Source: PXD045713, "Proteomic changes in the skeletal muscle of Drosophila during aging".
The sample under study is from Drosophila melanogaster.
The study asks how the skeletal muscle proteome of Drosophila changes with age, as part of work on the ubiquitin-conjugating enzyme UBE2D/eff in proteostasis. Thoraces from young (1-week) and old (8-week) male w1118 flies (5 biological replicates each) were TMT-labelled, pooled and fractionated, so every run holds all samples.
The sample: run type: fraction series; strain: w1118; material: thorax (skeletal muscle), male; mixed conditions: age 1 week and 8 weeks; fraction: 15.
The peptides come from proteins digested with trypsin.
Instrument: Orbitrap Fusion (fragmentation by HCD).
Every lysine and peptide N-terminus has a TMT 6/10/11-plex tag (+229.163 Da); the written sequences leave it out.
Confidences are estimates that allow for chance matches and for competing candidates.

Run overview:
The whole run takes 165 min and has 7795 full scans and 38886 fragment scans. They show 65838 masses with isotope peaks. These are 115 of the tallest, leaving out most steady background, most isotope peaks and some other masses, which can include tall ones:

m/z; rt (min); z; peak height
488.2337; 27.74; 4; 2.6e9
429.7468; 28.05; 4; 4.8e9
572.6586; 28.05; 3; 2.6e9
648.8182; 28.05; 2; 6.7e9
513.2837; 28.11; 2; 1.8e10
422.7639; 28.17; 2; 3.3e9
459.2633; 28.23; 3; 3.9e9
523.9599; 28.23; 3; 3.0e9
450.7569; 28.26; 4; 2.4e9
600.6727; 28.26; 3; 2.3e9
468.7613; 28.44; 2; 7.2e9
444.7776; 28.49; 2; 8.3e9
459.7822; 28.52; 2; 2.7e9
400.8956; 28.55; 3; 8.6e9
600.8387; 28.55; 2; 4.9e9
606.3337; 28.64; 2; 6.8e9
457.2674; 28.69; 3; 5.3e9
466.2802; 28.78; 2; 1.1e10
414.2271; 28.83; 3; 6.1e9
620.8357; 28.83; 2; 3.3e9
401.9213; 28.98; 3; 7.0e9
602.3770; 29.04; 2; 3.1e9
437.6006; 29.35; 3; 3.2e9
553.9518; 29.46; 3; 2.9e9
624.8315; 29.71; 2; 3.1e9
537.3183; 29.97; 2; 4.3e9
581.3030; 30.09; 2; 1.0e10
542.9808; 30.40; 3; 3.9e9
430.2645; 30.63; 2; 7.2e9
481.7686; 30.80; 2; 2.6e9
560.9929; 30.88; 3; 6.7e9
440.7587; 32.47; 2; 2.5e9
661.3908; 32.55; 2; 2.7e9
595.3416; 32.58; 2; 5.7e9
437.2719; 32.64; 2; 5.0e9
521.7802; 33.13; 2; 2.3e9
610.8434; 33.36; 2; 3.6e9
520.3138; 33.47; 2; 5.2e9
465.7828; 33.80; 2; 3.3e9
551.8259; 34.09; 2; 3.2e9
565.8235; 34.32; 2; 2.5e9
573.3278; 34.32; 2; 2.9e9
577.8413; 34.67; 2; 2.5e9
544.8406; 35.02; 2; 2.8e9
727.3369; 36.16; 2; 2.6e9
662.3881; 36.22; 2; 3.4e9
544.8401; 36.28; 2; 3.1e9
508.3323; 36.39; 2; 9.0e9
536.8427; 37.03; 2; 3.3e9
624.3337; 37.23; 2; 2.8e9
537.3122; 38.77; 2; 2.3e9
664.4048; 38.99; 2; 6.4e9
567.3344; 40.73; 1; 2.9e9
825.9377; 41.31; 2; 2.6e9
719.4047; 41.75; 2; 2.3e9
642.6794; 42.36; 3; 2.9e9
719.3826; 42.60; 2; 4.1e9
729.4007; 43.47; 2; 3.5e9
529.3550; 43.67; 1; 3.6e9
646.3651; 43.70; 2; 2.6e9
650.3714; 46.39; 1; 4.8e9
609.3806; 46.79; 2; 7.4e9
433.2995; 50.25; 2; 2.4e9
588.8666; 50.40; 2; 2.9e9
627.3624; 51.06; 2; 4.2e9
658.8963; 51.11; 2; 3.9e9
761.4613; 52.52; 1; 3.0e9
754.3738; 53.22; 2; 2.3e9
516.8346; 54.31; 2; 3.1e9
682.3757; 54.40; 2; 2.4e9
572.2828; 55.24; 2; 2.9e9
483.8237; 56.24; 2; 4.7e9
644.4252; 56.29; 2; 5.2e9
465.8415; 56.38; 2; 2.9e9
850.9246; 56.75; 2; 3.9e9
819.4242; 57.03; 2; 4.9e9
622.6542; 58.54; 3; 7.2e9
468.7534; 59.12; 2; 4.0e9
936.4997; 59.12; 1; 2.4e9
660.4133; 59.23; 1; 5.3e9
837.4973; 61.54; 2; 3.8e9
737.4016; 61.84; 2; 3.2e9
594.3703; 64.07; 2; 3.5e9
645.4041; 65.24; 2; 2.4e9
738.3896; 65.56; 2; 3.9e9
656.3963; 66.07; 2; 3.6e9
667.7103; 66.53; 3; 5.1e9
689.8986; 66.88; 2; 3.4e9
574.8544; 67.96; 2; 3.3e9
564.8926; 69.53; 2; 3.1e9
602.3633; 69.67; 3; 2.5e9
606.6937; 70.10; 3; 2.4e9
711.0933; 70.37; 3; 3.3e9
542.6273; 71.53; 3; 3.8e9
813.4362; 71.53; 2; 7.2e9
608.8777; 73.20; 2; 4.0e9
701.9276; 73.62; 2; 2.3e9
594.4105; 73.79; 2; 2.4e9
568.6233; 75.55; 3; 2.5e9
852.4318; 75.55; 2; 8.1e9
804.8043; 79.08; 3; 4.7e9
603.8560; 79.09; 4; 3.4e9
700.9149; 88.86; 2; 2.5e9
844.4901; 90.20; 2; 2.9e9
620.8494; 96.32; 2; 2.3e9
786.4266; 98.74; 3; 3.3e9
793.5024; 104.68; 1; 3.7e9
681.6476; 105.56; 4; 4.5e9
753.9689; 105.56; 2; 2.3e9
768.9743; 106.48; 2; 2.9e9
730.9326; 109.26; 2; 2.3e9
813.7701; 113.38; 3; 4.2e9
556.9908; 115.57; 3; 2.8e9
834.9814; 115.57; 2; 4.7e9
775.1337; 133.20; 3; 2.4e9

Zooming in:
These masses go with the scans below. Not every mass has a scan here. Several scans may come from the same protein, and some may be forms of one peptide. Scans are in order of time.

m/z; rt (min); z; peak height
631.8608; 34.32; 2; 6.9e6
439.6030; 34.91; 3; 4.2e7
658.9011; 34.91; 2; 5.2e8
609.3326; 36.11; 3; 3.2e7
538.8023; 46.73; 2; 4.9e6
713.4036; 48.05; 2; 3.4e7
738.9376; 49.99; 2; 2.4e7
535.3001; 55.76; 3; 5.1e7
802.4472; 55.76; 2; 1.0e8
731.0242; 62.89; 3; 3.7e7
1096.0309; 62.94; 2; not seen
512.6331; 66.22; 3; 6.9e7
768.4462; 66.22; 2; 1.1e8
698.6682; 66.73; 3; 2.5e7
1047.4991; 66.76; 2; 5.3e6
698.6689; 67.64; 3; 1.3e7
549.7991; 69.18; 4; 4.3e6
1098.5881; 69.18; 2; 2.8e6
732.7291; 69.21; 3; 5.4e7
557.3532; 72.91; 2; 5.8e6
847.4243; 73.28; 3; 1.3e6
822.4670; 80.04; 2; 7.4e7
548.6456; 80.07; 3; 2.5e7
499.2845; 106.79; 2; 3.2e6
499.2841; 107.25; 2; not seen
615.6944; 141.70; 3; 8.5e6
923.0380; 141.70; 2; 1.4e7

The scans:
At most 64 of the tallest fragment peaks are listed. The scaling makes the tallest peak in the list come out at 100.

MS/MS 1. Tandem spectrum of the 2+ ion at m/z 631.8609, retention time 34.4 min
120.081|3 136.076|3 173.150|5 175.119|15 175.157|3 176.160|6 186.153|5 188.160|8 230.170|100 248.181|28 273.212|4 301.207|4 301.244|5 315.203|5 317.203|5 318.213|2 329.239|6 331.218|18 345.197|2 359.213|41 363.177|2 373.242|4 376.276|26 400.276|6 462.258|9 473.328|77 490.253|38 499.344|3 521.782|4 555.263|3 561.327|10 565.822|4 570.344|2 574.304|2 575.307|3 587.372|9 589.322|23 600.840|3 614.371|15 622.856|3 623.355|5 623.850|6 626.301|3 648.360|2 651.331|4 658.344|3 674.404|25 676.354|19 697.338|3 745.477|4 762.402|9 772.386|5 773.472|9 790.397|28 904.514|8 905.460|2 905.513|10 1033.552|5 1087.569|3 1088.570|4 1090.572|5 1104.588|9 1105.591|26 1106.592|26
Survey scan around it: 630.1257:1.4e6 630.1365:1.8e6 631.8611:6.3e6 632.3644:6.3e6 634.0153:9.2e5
Candidate sequences:
- EMVSNPK (prob. 99%)
Protein: Inner nuclear membrane protein Man1 (MAN1, Q7JRE4)
Peak assignments:
230.170 → tag ion
331.218 → a1
359.213 → b1
376.276 → y1
462.258 → a2
473.328 → y2
490.253 → b2
561.327 → a3
570.344 → y3-NH3
587.372 → y3
589.322 → b3
622.856 → precursor-H2O(2+)
623.355 → precursor-NH3(2+)
648.360 → a4
658.344 → b4-H2O
674.404 → y4
676.354 → b4
762.402 → a5
772.386 → b5-H2O
773.472 → y5
790.397 → b5
904.514 → y6

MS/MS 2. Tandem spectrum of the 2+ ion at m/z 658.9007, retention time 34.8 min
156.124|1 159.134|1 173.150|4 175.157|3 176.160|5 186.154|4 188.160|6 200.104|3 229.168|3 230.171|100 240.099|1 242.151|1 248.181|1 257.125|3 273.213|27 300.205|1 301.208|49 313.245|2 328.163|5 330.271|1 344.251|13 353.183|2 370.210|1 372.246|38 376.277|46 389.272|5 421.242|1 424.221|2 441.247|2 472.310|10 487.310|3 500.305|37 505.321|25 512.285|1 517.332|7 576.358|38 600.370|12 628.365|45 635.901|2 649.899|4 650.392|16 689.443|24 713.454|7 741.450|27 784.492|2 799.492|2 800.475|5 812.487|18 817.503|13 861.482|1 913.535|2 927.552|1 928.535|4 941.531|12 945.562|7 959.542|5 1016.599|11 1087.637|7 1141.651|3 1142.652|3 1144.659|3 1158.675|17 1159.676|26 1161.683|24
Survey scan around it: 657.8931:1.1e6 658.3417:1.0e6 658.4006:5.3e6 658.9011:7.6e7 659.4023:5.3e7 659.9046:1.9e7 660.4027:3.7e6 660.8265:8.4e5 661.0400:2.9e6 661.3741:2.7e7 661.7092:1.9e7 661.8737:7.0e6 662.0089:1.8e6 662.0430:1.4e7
Candidate sequences:
- AAQQLAEK (prob. 99%)
Protein: Protein disulfide-isomerase (Pdi, P54399)
Peak assignments:
200.104 → internal-AQ
230.171 → tag ion
242.151 → internal-QL
257.125 → internal-QQ
273.213 → a1
301.208 → b1
328.163 → internal-AQQ
344.251 → a2
370.210 → internal-QQL
372.246 → b2
376.277 → y1
441.247 → internal-AQQL
472.310 → a3
487.310 → y2-H2O
500.305 → b3
505.321 → y2
576.358 → y3
600.370 → a4
628.365 → b4
649.899 → precursor-H2O(2+)
650.392 → precursor-NH3(2+)
689.443 → y4
713.454 → a5
741.450 → b5
784.492 → a6
799.492 → y5-H2O
800.475 → y5-NH3
812.487 → b6
817.503 → y5
913.535 → a7
927.552 → y6-H2O
928.535 → y6-NH3
941.531 → b7
945.562 → y6
1016.599 → y7

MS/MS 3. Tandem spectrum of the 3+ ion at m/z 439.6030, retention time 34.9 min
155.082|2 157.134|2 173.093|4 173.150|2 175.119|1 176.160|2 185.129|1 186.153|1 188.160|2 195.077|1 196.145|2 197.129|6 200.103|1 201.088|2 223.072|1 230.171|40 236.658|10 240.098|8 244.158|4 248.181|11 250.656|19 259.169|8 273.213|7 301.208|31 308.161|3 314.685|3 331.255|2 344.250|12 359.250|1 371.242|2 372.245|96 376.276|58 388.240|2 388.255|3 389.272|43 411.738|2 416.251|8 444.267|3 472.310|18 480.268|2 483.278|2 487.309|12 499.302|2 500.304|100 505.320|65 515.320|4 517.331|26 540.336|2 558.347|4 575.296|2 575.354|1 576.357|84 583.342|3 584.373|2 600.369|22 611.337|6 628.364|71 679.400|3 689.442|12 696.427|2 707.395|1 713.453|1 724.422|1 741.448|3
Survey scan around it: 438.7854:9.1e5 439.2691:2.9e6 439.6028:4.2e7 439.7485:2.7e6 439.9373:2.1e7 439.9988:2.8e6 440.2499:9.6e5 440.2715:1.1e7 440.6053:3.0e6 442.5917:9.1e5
Same neutral mass as scan 2, in a different charge state and at about the same time. Shared peaks include scan 2's b2, b3, b4, b5, y1, y2, y3 and y4.
Candidate sequences:
- AAQQLAEK (prob. 99%)
Protein: Protein disulfide-isomerase (Pdi, P54399)
Peak assignments:
157.134 → internal-LA-CO
173.093 → internal-AE-CO
185.129 → internal-LA
200.103 → internal-AQ
201.088 → internal-AE
230.171 → tag ion
244.158 → y2-H2O(2+)
273.213 → a1
301.208 → b1
344.250 → a2
359.250 → y1-NH3
372.245 → b2
376.276 → y1
472.310 → a3
483.278 → b3-NH3
487.309 → y2-H2O
500.304 → b3
505.320 → y2
558.347 → y3-H2O
576.357 → y3
600.369 → a4
611.337 → b4-NH3
628.364 → b4
689.442 → y4
713.453 → a5
724.422 → b5-NH3
741.448 → b5

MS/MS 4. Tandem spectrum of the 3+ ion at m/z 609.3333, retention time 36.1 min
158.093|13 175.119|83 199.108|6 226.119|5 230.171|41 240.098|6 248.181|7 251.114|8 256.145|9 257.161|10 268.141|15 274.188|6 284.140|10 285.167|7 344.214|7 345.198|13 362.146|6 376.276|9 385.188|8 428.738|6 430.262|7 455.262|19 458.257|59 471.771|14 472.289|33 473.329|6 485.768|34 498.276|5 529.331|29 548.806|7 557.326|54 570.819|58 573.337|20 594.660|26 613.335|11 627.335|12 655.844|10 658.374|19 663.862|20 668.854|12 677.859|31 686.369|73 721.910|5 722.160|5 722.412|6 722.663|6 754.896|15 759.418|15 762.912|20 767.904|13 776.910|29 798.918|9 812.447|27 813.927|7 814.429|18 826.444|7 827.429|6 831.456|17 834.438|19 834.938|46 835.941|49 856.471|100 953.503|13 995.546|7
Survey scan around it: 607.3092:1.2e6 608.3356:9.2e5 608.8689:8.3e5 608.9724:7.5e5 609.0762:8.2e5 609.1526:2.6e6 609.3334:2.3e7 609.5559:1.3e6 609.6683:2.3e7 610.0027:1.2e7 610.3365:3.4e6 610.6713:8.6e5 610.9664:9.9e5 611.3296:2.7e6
Candidate sequences:
- GGNVEQRPWTPTVR (prob. 99%)
Protein: Uncharacterized protein, isoform I (Dmel\CG8086, M9PB71)
Peak assignments:
158.093 → y1-NH3
175.119 → y1
199.108 → internal-TP
230.171 → tag ion
256.145 → internal-PW-CO
257.161 → y2-NH3
274.188 → y2
284.140 → internal-PW
285.167 → internal-QR
344.214 → b2
385.188 → internal-PWT
428.738 → y7(2+)
430.262 → a3
455.262 → y4-NH3
458.257 → b3
472.289 → y4
485.768 → b7(2+)
498.276 → y8-NH3(2+)
529.331 → a4
557.326 → b4
570.819 → y9(2+)
573.337 → y5
627.335 → b9(2+)
658.374 → a5
668.854 → b10-H2O(2+)
677.859 → b10(2+)
686.369 → b5
759.418 → y6
767.904 → b12-H2O(2+)
776.910 → b12(2+)
814.429 → b6
826.444 → b13(2+)
856.471 → y7
953.503 → b7-NH3
995.546 → y8-NH3

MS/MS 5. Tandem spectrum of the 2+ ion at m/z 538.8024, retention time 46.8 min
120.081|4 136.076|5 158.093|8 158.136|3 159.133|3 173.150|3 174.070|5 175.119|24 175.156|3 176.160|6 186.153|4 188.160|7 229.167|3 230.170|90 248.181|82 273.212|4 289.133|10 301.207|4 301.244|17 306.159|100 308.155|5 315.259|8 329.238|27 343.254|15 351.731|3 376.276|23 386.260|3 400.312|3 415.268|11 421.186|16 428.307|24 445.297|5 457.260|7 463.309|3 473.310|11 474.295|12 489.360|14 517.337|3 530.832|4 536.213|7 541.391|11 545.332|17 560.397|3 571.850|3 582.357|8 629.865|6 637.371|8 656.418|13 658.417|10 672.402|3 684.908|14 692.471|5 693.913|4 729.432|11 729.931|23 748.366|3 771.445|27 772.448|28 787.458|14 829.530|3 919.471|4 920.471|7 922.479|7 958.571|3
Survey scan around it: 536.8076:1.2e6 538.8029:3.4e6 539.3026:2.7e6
Candidate sequences:
- VVLDDMR (prob. 99%)
Protein: Peroxin-19 (CG5325-RA, H0RND5)
Peak assignments:
158.093 → y1-NH3
175.119 → y1
230.170 → tag ion
289.133 → y2-NH3
301.244 → a1
306.159 → y2
329.238 → b1
400.312 → a2
421.186 → y3
428.307 → b2
536.213 → y4
541.391 → b3
656.418 → b4
748.366 → y6
771.445 → b5

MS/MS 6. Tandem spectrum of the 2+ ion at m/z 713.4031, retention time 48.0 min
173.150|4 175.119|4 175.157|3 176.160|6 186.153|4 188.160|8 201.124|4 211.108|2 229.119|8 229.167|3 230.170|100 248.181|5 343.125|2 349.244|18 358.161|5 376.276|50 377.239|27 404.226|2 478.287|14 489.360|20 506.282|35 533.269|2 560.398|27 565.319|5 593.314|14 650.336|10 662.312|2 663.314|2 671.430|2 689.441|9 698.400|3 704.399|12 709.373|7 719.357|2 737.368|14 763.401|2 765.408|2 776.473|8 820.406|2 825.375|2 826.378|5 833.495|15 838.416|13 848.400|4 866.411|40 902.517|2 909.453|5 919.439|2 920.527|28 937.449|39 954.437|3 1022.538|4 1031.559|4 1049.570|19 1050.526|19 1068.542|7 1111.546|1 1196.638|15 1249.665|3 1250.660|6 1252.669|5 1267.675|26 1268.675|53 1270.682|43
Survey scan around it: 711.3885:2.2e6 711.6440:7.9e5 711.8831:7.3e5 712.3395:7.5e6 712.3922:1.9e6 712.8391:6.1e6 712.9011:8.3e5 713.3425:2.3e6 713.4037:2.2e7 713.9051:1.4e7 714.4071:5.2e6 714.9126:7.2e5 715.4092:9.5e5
Candidate sequences:
- FESGSEALK (prob. 99%)
Protein: Head-specific guanylate cyclase (Gycalpha99B, Q07093)
Peak assignments:
230.170 → tag ion
349.244 → a1
376.276 → y1
377.239 → b1
478.287 → a2
489.360 → y2
506.282 → b2
560.398 → y3
565.319 → a3
593.314 → b3
650.336 → b4
671.430 → y4-H2O
689.441 → y4
704.399 → precursor-H2O(2+)
709.373 → a5
719.357 → b5-H2O
737.368 → b5
776.473 → y5
833.495 → y6
838.416 → a6
848.400 → b6-H2O
866.411 → b6
902.517 → y7-H2O
909.453 → a7
919.439 → b7-H2O
920.527 → y7
937.449 → b7
1022.538 → a8
1031.559 → y8-H2O
1049.570 → y8
1050.526 → b8

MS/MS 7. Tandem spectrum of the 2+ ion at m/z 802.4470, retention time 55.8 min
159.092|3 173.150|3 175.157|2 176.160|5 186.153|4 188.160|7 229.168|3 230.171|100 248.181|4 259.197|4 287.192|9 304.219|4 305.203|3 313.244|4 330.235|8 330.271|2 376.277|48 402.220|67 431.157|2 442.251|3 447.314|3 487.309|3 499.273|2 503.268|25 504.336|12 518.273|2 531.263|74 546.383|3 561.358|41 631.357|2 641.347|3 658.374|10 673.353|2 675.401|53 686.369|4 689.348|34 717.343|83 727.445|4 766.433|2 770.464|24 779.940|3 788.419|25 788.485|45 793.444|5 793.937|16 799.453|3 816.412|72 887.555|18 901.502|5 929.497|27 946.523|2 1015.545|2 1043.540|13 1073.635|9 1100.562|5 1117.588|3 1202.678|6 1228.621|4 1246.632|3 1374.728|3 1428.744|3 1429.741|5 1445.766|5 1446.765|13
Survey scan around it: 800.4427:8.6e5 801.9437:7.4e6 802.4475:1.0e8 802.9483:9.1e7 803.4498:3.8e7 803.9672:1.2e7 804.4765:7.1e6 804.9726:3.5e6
Candidate sequences:
- GDEWVINGQK (prob. 99%)
Protein: Medium-chain specific acyl-CoA dehydrogenase, mitochondrial (Mcad, Q9VSA3)
Peak assignments:
159.092 → imm(W)
230.171 → tag ion
259.197 → a1
287.192 → b1
376.277 → y1
402.220 → b2
431.157 → internal-DEW
487.309 → y2-NH3
503.268 → a3
504.336 → y2
531.263 → b3
561.358 → y3
658.374 → y4-NH3
675.401 → y4
689.348 → a4
717.343 → b4
788.419 → a5
788.485 → y5
793.444 → precursor-H2O(2+)
793.937 → precursor-NH3(2+)
816.412 → b5
887.555 → y6
901.502 → a6
929.497 → b6
1015.545 → a7
1043.540 → b7
1073.635 → y7
1100.562 → b8
1202.678 → y8
1228.621 → b9

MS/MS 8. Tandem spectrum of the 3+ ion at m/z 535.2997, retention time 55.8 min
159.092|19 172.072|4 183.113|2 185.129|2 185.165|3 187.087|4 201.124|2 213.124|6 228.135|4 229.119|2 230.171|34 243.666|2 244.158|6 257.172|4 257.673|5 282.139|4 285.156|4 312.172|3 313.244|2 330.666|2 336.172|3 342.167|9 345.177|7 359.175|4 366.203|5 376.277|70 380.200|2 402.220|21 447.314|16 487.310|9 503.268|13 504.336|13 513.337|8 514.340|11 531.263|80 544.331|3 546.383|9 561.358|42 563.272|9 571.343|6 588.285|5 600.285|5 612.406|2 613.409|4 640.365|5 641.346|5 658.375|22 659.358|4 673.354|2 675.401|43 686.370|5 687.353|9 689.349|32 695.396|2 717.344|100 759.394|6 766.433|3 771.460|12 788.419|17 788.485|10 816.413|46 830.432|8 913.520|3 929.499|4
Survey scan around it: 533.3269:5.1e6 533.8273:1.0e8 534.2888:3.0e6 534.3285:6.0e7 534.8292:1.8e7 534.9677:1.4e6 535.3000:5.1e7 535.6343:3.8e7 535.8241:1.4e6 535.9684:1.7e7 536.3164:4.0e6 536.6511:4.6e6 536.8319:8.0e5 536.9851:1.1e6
Same neutral mass as scan 7, in a different charge state and at about the same time. The peaks in common include that scan's b4, b5, b6, y1, y2, y3, y4 and y5.
Candidate sequences:
- GDEWVINGQK (prob. 99%)
Protein: Medium-chain specific acyl-CoA dehydrogenase, mitochondrial (Mcad, Q9VSA3)
Peak assignments:
159.092 → imm(W)
172.072 → internal-NG
228.135 → internal-IN
230.171 → tag ion
244.158 → y2-NH3(2+)
285.156 → internal-ING
376.277 → y1
402.220 → b2
487.310 → y2-NH3
503.268 → a3
504.336 → y2
531.263 → b3
544.331 → y3-NH3
561.358 → y3
658.375 → y4-NH3
659.358 → y9(2+)
675.401 → y4
689.349 → a4
717.344 → b4
771.460 → y5-NH3
788.419 → a5
788.485 → y5
816.413 → b5
929.499 → b6

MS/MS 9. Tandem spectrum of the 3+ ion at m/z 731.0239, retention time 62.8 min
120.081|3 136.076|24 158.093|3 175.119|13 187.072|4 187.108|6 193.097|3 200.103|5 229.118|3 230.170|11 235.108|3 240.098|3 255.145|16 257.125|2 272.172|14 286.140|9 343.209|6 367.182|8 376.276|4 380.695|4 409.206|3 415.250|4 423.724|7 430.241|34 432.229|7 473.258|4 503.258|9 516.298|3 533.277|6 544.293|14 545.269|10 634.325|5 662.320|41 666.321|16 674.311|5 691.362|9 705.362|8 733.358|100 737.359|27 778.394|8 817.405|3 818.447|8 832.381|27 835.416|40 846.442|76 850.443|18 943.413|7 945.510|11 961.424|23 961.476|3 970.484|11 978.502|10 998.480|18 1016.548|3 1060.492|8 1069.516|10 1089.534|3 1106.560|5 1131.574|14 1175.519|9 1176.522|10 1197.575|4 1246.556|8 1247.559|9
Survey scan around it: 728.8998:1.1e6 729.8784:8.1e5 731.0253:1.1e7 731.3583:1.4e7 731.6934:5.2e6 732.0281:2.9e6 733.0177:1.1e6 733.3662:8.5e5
Candidate sequences:
- SDTEALVADVETGEDSAPR (prob. 99%)
Protein: GH23453p (CG8054, Q961H2)
Peak assignments:
158.093 → y1-NH3
175.119 → y1
187.072 → internal-AD
229.118 → internal-VE
230.170 → tag ion
255.145 → y2-NH3
272.172 → y2
286.140 → internal-VAD
343.209 → y3
430.241 → y4
432.229 → b2
533.277 → b3
545.269 → y5
634.325 → a4
662.320 → b4
674.311 → y6
705.362 → a5
733.358 → b5
818.447 → a6
832.381 → y8
846.442 → b6
943.413 → y9-H2O
945.510 → b7
961.424 → y9
1016.548 → b8
1060.492 → y10
1131.574 → b9
1175.519 → y11
1176.522 → y11 M+1
1246.556 → y12
1247.559 → y12 M+1

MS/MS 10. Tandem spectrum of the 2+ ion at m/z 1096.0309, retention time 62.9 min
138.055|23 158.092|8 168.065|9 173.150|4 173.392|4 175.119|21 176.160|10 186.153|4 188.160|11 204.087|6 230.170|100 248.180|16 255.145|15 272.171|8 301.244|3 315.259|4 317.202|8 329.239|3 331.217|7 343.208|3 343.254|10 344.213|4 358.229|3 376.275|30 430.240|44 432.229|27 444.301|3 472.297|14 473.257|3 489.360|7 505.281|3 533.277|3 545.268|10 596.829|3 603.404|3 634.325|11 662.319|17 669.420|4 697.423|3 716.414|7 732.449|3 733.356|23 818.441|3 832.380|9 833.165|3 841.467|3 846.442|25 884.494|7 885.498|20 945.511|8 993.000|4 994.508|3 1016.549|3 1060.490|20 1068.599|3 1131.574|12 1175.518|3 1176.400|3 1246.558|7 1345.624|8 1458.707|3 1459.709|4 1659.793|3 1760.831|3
The same neutral mass as scan 9, at another charge and at about the same time. Shared peaks include scan 9's y2, y3, y4, y5, y8, y10, y11 and y12.
Candidate sequences:
- SDTEALVADVETGEDSAPR (prob. 99%)
Protein: GH23453p (CG8054, Q961H2)
Peak assignments:
158.092 → y1-NH3
175.119 → y1
230.170 → tag ion
255.145 → y2-NH3
272.171 → y2
317.202 → b1
343.208 → y3
430.240 → y4
432.229 → b2
505.281 → a3
533.277 → b3
545.268 → y5
634.325 → a4
662.319 → b4
733.356 → b5
818.441 → a6
832.380 → y8
846.442 → b6
945.511 → b7
1016.549 → b8
1060.490 → y10
1131.574 → b9
1175.518 → y11
1246.558 → y12
1345.624 → y13
1458.707 → y14
1459.709 → y14 M+1

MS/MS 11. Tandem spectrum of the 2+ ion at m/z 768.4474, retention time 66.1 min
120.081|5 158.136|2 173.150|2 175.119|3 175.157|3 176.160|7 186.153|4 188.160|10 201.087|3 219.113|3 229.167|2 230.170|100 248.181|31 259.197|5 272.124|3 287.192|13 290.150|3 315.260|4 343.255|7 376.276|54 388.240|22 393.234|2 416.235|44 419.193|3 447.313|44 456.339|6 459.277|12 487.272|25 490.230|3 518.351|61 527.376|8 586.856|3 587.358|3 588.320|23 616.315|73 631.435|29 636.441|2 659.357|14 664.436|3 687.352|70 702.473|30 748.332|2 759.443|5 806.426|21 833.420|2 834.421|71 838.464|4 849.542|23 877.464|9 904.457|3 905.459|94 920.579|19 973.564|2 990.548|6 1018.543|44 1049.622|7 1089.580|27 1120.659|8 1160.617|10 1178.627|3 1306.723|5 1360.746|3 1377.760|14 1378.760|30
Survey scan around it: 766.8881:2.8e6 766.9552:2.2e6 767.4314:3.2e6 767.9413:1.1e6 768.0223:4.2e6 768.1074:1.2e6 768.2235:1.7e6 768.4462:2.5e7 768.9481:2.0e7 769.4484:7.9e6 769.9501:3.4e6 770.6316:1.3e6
Candidate sequences:
- GEAEAFAIAAK (prob. 99%)
Protein: Flotillin-1 (Flo1, O61491)
Peak assignments:
120.081 → imm(F)
201.087 → internal-EA
219.113 → internal-AF
230.170 → tag ion
259.197 → a1
272.124 → internal-AEA
287.192 → b1
290.150 → internal-AFA
376.276 → y1
388.240 → a2
416.235 → b2
419.193 → internal-AEAF
447.313 → y2
459.277 → a3
487.272 → b3
518.351 → y3
588.320 → a4
616.315 → b4
631.435 → y4
659.357 → a5
687.352 → b5
702.473 → y5
759.443 → precursor-H2O(2+)
806.426 → a6
834.421 → b6
849.542 → y6
877.464 → a7
905.459 → b7
920.579 → y7
990.548 → a8
1018.543 → b8
1049.622 → y8
1089.580 → b9
1120.659 → y9
1160.617 → b10

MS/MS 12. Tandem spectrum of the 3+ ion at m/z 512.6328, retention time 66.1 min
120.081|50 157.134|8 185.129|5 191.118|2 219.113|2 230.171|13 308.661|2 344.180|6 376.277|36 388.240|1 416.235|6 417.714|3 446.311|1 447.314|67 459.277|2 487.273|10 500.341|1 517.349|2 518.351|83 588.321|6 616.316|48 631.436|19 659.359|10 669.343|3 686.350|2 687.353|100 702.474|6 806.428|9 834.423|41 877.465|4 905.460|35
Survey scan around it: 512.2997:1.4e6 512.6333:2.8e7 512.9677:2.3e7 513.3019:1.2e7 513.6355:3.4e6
The same neutral mass as scan 11, in a different charge state and at about the same time. The peaks in common include that scan's b5, b6, b7, y1, y2, y3, y4 and y5.
Candidate sequences:
- GEAEAFAIAAK (prob. 99%)
Protein: Flotillin-1 (Flo1, O61491)
Peak assignments:
120.081 → imm(F)
157.134 → internal-AI-CO
185.129 → internal-AI
191.118 → internal-AF-CO
219.113 → internal-AF
230.171 → tag ion
376.277 → y1
388.240 → a2
416.235 → b2
447.314 → y2
459.277 → a3
487.273 → b3
500.341 → y3-H2O
518.351 → y3
588.321 → a4
616.316 → b4
631.436 → y4
659.359 → a5
669.343 → b5-H2O
687.353 → b5
702.474 → y5
806.428 → a6
834.423 → b6
877.465 → a7
905.460 → b7

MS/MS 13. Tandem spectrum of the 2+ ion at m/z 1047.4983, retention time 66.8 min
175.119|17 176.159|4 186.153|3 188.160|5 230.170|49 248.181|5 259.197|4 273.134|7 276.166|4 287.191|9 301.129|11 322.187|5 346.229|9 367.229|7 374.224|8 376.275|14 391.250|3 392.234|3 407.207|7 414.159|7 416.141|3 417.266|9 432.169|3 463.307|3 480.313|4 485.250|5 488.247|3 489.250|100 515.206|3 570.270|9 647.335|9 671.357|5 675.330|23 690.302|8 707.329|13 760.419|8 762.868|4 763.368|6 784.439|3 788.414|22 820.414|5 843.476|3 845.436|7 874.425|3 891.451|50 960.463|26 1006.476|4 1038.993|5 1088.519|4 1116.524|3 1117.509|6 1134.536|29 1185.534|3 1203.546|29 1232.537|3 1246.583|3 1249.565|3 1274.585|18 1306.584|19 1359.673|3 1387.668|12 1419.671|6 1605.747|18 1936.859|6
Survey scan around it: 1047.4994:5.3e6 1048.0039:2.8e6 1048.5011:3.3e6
Candidate sequences:
- GSDWLGDQDAIHYMTR (prob. 99%)
Protein: Succinate dehydrogenase [ubiquinone] flavoprotein subunit, mitochondrial (SdhA, Q94523)
Peak assignments:
175.119 → y1
230.170 → tag ion
259.197 → a1
273.134 → internal-HY-CO
276.166 → y2
287.191 → b1
301.129 → internal-HY
322.187 → internal-AIH
346.229 → a2
374.224 → b2
407.207 → y3
416.141 → internal-GDQD
432.169 → internal-HYM
485.250 → internal-AIHY
489.250 → b3
570.270 → y4
647.335 → a4
675.330 → b4
690.302 → y5-NH3
707.329 → y5
760.419 → a5
762.868 → b12(2+)
763.368 → b12(2+) M+1
788.414 → b5
820.414 → y6
845.436 → b6
874.425 → y7-NH3
891.451 → y7
960.463 → b7
1006.476 → y8
1038.993 → precursor-NH3(2+)
1088.519 → b8
1116.524 → y9-H2O
1117.509 → y9-NH3
1134.536 → y9
1185.534 → b9-H2O
1203.546 → b9
1232.537 → y10-NH3
1246.583 → a10
1249.565 → y10
1274.585 → b10
1306.584 → y11
1359.673 → a11
1387.668 → b11
1419.671 → y12
1605.747 → y13

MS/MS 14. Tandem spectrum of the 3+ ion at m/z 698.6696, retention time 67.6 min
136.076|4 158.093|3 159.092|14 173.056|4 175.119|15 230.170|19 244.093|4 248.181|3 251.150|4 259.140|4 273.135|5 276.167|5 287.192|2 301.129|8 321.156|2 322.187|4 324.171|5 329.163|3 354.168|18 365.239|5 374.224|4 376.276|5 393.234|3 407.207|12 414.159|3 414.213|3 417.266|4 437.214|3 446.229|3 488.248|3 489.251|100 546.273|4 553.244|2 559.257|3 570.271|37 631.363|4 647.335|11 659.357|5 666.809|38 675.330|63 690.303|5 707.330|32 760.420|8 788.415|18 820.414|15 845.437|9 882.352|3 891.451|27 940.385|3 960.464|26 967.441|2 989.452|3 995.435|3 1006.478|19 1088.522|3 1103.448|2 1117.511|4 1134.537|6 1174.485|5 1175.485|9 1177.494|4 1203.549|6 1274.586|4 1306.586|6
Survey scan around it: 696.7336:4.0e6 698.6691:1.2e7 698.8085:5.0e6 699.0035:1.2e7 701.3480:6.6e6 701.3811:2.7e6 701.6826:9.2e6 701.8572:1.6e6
The same neutral mass as scan 13, in a different charge state. Shared peaks include scan 13's y3, y4, y5, y6, y7, y8, y9 and y11.
Candidate sequences:
- GSDWLGDQDAIHYMTR (prob. 99%)
Protein: Succinate dehydrogenase [ubiquinone] flavoprotein subunit, mitochondrial (SdhA, Q94523)
Peak assignments:
136.076 → imm(Y)
158.093 → y1-NH3
159.092 → imm(W)
173.056 → internal-GD
175.119 → y1
230.170 → tag ion
244.093 → internal-DQ
251.150 → internal-IH
259.140 → y2-NH3
273.135 → internal-HY-CO
276.167 → y2
287.192 → b1
301.129 → internal-HY
322.187 → internal-AIH
354.168 → y5(2+)
374.224 → b2
407.207 → y3
414.213 → internal-IHY
437.214 → internal-DAIH
446.229 → y7(2+)
489.251 → b3
553.244 → y4-NH3
559.257 → y9-NH3(2+)
570.271 → y4
647.335 → a4
675.330 → b4
690.303 → y5-NH3
707.330 → y5
760.420 → a5
788.415 → b5
820.414 → y6
845.437 → b6
891.451 → y7
960.464 → b7
989.452 → y8-NH3
1006.478 → y8
1088.522 → b8
1117.511 → y9-NH3
1134.537 → y9
1203.549 → b9
1274.586 → b10
1306.586 → y11

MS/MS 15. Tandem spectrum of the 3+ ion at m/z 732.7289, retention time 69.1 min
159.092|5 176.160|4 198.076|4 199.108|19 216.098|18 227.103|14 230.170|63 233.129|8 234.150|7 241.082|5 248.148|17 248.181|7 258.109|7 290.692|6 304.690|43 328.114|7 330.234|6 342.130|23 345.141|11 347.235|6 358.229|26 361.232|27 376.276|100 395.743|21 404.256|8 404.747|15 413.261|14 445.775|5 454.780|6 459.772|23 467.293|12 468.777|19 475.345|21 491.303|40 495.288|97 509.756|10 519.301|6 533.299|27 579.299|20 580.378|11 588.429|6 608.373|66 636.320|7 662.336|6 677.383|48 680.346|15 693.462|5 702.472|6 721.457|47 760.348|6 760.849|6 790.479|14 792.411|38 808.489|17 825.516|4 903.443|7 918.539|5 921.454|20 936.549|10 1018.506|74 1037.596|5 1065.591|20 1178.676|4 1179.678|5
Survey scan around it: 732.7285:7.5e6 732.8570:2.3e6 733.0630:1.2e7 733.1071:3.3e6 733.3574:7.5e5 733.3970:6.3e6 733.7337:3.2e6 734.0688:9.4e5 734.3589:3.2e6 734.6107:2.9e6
Candidate sequences:
- QHLLSQELPEDWDK (prob. 99%)
Protein: Protein disulfide-isomerase (Pdi, P54399)
Peak assignments:
159.092 → imm(W)
199.108 → internal-PE-CO
216.098 → internal-SQ
227.103 → internal-PE
230.170 → tag ion
248.148 → b2(2+)
258.109 → internal-QE
304.690 → b3(2+)
330.234 → a1
342.130 → internal-PED
345.141 → internal-SQE
358.229 → b1
361.232 → b4(2+)
376.276 → y1
395.743 → b5-H2O(2+)
404.747 → b5(2+)
459.772 → b6-H2O(2+)
467.293 → a2
468.777 → b6(2+)
491.303 → y2
495.288 → b2
509.756 → y6(2+)
533.299 → b7(2+)
580.378 → a3
608.373 → b3
677.383 → y3
693.462 → a4
721.457 → b4
790.479 → b5-H2O
792.411 → y4
808.489 → b5
903.443 → y5-H2O
918.539 → b6-H2O
921.454 → y5
936.549 → b6
1018.506 → y6
1037.596 → a7
1065.591 → b7
1178.676 → b8
1179.678 → b8 M+1

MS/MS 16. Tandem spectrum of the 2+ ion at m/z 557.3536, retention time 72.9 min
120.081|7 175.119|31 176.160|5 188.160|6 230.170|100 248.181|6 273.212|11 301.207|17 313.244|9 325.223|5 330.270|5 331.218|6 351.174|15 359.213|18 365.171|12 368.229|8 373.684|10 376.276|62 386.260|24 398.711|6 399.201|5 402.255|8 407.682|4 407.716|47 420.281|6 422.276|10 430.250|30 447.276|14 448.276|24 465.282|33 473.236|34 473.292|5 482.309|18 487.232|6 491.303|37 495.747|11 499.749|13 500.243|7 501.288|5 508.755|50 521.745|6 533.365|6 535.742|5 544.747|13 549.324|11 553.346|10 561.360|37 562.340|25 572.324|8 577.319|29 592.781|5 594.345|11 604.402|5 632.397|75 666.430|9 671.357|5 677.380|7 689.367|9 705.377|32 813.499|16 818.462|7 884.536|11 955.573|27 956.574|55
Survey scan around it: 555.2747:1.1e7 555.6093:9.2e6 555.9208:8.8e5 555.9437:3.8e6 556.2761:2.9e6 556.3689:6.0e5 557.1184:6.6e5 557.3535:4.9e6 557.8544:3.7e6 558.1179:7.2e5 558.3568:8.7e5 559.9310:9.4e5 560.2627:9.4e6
Candidate sequences:
- AFLAPPIR (prob. 98%)
Protein: asparaginase (CG-6428, Q9W4N6)
Peak assignments:
120.081 → imm(F)
175.119 → y1
230.170 → tag ion
273.212 → a1
301.207 → b1
368.229 → y3-NH3
420.281 → a2
448.276 → b2
465.282 → y4-NH3
482.309 → y4
533.365 → a3
553.346 → y5
561.360 → b3
604.402 → a4
632.397 → b4
666.430 → y6
813.499 → y7

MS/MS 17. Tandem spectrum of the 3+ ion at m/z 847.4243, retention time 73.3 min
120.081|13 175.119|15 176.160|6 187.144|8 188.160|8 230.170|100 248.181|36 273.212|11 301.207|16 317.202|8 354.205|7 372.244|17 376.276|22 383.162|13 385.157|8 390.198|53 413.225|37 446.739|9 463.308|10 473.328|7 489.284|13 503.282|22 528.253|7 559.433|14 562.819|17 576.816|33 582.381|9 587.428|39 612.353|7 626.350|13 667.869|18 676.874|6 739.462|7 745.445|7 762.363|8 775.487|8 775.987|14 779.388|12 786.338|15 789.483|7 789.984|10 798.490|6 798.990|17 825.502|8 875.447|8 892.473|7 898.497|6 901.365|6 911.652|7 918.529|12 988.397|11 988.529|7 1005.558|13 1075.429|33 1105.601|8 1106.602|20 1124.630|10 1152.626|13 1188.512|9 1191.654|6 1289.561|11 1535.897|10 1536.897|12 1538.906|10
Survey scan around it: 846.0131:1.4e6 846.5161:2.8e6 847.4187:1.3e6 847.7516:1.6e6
Candidate sequences:
- YRDDILFVTISSDEEDHTR (prob. 99%)
Protein: Protein disulfide-isomerase (Pdi, P54399)
Peak assignments:
120.081 → imm(F)
175.119 → y1
230.170 → tag ion
385.157 → y6-NH3(2+)
390.198 → b4(2+)
413.225 → y3
446.739 → b5(2+)
503.282 → b6(2+)
528.253 → y4
576.816 → b7(2+)
626.350 → b8(2+)
667.869 → b9-H2O(2+)
676.874 → b9(2+)
762.363 → b4-NH3
779.388 → b4
786.338 → y6
875.447 → b5-NH3
892.473 → b5
901.365 → y7
988.397 → y8
988.529 → b6-NH3
1005.558 → b6
1075.429 → y9
1124.630 → a7
1152.626 → b7
1188.512 → y10
1289.561 → y11

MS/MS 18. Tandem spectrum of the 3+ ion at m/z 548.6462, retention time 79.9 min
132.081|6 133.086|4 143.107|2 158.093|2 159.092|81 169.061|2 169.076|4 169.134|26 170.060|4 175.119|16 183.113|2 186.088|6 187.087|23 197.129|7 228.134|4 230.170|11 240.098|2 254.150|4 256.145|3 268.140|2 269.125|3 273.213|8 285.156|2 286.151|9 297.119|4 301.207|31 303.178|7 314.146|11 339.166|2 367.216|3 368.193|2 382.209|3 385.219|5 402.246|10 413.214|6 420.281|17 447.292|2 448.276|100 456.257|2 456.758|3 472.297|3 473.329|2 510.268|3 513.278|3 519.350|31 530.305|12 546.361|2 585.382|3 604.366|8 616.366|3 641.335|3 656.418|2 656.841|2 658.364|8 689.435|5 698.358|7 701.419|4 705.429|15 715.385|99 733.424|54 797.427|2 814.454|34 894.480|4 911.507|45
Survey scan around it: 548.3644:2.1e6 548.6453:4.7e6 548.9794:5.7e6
Candidate sequences:
- AFVWPVGQQVQR (prob. 99%)
Protein: Flotillin-1 (Flo1, O61491)
Peak assignments:
158.093 → y1-NH3
159.092 → imm(W)
169.134 → internal-PV-CO
175.119 → y1
186.088 → internal-GQ
197.129 → internal-PV
228.134 → internal-QV
230.170 → tag ion
254.150 → internal-PVG
273.213 → a1
285.156 → internal-VGQ
286.151 → y2-NH3
301.207 → b1
303.178 → y2
314.146 → internal-GQQ
382.209 → internal-PVGQ
385.219 → y3-NH3
402.246 → y3
413.214 → internal-VGQQ
420.281 → a2
448.276 → b2
456.257 → y8(2+)
510.268 → internal-PVGQQ
513.278 → y4-NH3
519.350 → a3
530.305 → y4
641.335 → y5-NH3
658.364 → y5
698.358 → y6-NH3
705.429 → a4
715.385 → y6
733.424 → b4
797.427 → y7-NH3
814.454 → y7
894.480 → y8-NH3
911.507 → y8

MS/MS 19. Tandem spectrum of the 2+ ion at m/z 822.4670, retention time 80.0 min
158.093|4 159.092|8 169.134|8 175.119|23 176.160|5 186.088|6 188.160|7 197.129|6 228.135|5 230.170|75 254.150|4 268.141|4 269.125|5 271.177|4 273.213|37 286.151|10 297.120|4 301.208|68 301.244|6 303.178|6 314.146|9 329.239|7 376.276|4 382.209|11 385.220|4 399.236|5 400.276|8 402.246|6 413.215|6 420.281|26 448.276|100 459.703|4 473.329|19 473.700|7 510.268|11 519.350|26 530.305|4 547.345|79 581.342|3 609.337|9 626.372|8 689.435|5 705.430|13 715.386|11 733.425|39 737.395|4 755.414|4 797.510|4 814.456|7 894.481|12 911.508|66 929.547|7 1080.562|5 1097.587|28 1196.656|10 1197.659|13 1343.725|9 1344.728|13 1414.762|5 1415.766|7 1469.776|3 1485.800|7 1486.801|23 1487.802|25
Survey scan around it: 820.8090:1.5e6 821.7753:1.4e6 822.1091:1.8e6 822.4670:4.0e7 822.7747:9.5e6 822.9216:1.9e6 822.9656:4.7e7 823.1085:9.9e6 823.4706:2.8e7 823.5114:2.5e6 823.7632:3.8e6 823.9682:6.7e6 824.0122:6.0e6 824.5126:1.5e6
The same neutral mass as scan 18, at another charge and at about the same time. The peaks in common include that scan's b4, y1, y2, y3, y4, y6, y7 and y8.
Candidate sequences:
- AFVWPVGQQVQR (prob. 99%)
Protein: Flotillin-1 (Flo1, O61491)
Peak assignments:
158.093 → y1-NH3
159.092 → imm(W)
169.134 → internal-PV-CO
175.119 → y1
186.088 → internal-GQ
197.129 → internal-PV
228.135 → internal-QV
230.170 → tag ion
254.150 → internal-PVG
273.213 → a1
286.151 → y2-NH3
301.208 → b1
303.178 → y2
314.146 → internal-GQQ
382.209 → internal-PVGQ
385.220 → y3-NH3
402.246 → y3
413.215 → internal-VGQQ
420.281 → a2
448.276 → b2
510.268 → internal-PVGQQ
519.350 → a3
530.305 → y4
547.345 → b3
609.337 → internal-PVGQQV
705.430 → a4
715.386 → y6
733.425 → b4
814.456 → y7
894.481 → y8-NH3
911.508 → y8
929.547 → b6
1080.562 → y9-NH3
1097.587 → y9
1196.656 → y10
1197.659 → y10 M+1
1343.725 → y11
1344.728 → y11 M+1

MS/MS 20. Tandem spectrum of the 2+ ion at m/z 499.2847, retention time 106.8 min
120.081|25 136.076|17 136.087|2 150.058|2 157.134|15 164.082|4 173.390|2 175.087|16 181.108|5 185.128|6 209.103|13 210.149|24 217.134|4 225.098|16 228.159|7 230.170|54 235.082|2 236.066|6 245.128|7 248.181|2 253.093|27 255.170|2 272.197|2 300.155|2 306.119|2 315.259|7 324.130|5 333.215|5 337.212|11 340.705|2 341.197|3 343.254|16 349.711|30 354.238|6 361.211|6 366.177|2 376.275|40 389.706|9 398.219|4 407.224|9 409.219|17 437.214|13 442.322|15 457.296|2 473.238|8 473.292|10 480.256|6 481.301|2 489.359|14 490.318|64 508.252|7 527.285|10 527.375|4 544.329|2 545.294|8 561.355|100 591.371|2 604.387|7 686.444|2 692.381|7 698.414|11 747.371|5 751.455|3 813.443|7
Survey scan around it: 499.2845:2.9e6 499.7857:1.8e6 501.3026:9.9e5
Candidate sequences: none found

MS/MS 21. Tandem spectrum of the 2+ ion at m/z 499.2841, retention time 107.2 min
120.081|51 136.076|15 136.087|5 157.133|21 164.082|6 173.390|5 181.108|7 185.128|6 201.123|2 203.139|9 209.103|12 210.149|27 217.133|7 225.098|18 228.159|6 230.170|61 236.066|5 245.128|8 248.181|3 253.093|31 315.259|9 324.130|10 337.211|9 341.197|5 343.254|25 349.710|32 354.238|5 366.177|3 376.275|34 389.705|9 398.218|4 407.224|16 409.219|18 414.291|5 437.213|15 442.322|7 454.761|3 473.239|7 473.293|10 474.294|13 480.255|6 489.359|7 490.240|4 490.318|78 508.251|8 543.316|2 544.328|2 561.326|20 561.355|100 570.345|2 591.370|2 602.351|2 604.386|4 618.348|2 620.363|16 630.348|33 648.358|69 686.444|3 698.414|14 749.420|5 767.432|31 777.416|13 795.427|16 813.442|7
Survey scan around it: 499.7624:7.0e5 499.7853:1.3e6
Candidate sequences: unidentified

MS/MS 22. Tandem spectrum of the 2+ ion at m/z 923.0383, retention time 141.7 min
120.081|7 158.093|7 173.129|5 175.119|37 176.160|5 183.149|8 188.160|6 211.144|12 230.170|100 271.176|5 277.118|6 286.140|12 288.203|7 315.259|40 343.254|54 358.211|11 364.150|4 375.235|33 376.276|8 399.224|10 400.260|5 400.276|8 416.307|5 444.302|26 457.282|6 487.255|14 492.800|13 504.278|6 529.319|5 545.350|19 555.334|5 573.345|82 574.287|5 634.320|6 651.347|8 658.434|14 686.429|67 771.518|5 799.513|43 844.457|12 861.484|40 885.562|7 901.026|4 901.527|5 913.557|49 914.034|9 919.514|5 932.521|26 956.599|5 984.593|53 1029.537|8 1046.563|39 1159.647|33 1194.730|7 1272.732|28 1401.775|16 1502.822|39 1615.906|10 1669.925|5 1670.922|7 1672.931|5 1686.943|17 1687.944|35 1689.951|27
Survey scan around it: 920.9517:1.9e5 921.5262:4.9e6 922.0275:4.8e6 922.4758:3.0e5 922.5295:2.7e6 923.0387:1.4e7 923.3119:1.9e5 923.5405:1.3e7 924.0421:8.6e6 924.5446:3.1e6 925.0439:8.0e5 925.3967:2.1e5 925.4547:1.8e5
Candidate sequences:
- LTELLNAPLFESLR (prob. 99%)
Protein: Putative fatty acyl-CoA reductase CG5065 (CG5065, A1ZAI5)
Peak assignments:
120.081 → imm(F)
158.093 → y1-NH3
175.119 → y1
183.149 → internal-PL-CO
211.144 → internal-PL
230.170 → tag ion
271.176 → y2-NH3
277.118 → internal-FE
288.203 → y2
315.259 → a1
343.254 → b1
358.211 → y3-NH3
364.150 → internal-FES
375.235 → y3
416.307 → a2
444.302 → b2
487.255 → y4-NH3
504.278 → y4
545.350 → a3
555.334 → b3-H2O
573.345 → b3
574.287 → internal-PLFES
634.320 → y5-NH3
651.347 → y5
658.434 → a4
686.429 → b4
771.518 → a5
799.513 → b5
844.457 → y7-NH3
861.484 → y7
885.562 → a6
913.557 → b6
914.034 → precursor-H2O(2+)
932.521 → y8
956.599 → a7
984.593 → b7
1029.537 → y9-NH3
1046.563 → y9
1159.647 → y10
1194.730 → b9
1272.732 → y11
1401.775 → y12
1502.822 → y13

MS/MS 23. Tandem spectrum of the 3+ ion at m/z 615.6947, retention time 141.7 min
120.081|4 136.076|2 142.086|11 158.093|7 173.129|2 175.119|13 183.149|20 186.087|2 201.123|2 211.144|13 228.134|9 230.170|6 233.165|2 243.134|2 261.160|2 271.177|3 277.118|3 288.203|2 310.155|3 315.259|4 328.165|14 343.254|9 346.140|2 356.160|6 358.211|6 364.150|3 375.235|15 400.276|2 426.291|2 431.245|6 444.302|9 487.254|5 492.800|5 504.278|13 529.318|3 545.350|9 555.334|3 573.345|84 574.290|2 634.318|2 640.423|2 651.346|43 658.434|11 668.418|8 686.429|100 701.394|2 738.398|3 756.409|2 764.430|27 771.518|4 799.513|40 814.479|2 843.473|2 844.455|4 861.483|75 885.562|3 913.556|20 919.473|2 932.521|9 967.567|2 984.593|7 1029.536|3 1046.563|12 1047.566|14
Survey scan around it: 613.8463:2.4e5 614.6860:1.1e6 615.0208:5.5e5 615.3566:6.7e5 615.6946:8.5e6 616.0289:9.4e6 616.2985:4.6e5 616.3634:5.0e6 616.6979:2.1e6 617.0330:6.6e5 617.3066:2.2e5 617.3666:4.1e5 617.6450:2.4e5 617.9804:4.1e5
The same neutral mass as scan 22, in a different charge state and at about the same time. Recurring here: that scan's y1, y2, y3, y4, y5, y7, y8 and y9.
Candidate sequences:
- LTELLNAPLFESLR (prob. 99%)
Protein: Putative fatty acyl-CoA reductase CG5065 (CG5065, A1ZAI5)
Peak assignments:
120.081 → imm(F)
158.093 → y1-NH3
173.129 → internal-SL-CO
175.119 → y1
183.149 → internal-PL-CO
186.087 → internal-NA
201.123 → internal-SL
211.144 → internal-PL
228.134 → internal-LN
230.170 → tag ion
233.165 → internal-LF-CO
243.134 → internal-EL
261.160 → internal-LF
271.177 → y2-NH3
277.118 → internal-FE
288.203 → y2
315.259 → a1
343.254 → b1
346.140 → internal-FES-H2O
358.211 → y3-NH3
364.150 → internal-FES
375.235 → y3
426.291 → b2-H2O
431.245 → y7(2+)
444.302 → b2
487.254 → y4-NH3
504.278 → y4
545.350 → a3
555.334 → b3-H2O
573.345 → b3
574.290 → internal-PLFES
634.318 → y5-NH3
651.346 → y5
658.434 → a4
668.418 → b4-H2O
686.429 → b4
701.394 → y12(2+)
764.430 → y6
771.518 → a5
799.513 → b5
843.473 → y7-H2O
844.455 → y7-NH3
861.483 → y7
885.562 → a6
913.556 → b6
932.521 → y8
967.567 → b7-NH3
984.593 → b7
1029.536 → y9-NH3
1046.563 → y9
1047.566 → y9 M+1

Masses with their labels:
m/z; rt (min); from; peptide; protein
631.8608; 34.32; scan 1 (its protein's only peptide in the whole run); EMVSNPK; MAN1 (rests on one peptide)
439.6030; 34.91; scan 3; AAQQLAEK; Pdi
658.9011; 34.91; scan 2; AAQQLAEK; Pdi
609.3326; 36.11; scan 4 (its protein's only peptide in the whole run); GGNVEQRPWTPTVR; Uncharacterized protein, isoform I (M9PB71) (rests on one peptide)
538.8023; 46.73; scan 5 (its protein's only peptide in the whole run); VVLDDMR; Peroxin-19 (H0RND5) (rests on one peptide)
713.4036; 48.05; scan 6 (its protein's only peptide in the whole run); FESGSEALK; Gycalpha99B (rests on one peptide)
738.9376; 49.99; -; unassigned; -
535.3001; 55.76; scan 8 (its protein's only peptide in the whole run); GDEWVINGQK; Mcad (rests on one peptide)
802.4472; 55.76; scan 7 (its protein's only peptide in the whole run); GDEWVINGQK; Mcad (rests on one peptide)
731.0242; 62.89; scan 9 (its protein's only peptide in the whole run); SDTEALVADVETGEDSAPR; GH23453p (Q961H2) (rests on one peptide)
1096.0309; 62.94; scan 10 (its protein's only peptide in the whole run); SDTEALVADVETGEDSAPR; GH23453p (Q961H2) (rests on one peptide)
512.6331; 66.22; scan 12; GEAEAFAIAAK; Flo1
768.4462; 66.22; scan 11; GEAEAFAIAAK; Flo1
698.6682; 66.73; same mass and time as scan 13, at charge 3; GSDWLGDQDAIHYMTR; SdhA
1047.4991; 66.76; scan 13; GSDWLGDQDAIHYMTR; SdhA
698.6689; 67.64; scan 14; GSDWLGDQDAIHYMTR; SdhA
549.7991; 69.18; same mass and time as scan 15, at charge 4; QHLLSQELPEDWDK; Pdi
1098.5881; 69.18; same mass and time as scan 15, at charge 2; QHLLSQELPEDWDK; Pdi
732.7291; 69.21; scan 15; QHLLSQELPEDWDK; Pdi
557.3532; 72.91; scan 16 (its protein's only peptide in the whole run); AFLAPPIR; asparaginase (Q9W4N6) (rests on one peptide)
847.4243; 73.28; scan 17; YRDDILFVTISSDEEDHTR; Pdi
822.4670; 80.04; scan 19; AFVWPVGQQVQR; Flo1
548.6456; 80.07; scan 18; AFVWPVGQQVQR; Flo1
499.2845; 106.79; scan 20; unassigned; -
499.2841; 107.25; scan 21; unassigned; -
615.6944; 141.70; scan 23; LTELLNAPLFESLR; CG5065
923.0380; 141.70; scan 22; LTELLNAPLFESLR; CG5065

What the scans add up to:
- Scans 2, 3, 15 and 17: 3 peptides of Protein disulfide-isomerase (Pdi, P54399). These scans cover residues 69-76, 282-300 and 353-366 of its 496 residues.
- Scans 11, 12, 18 and 19: 2 peptides of Flotillin-1 (Flo1, O61491). These scans cover residues 32-43 and 323-333 of its 426 residues.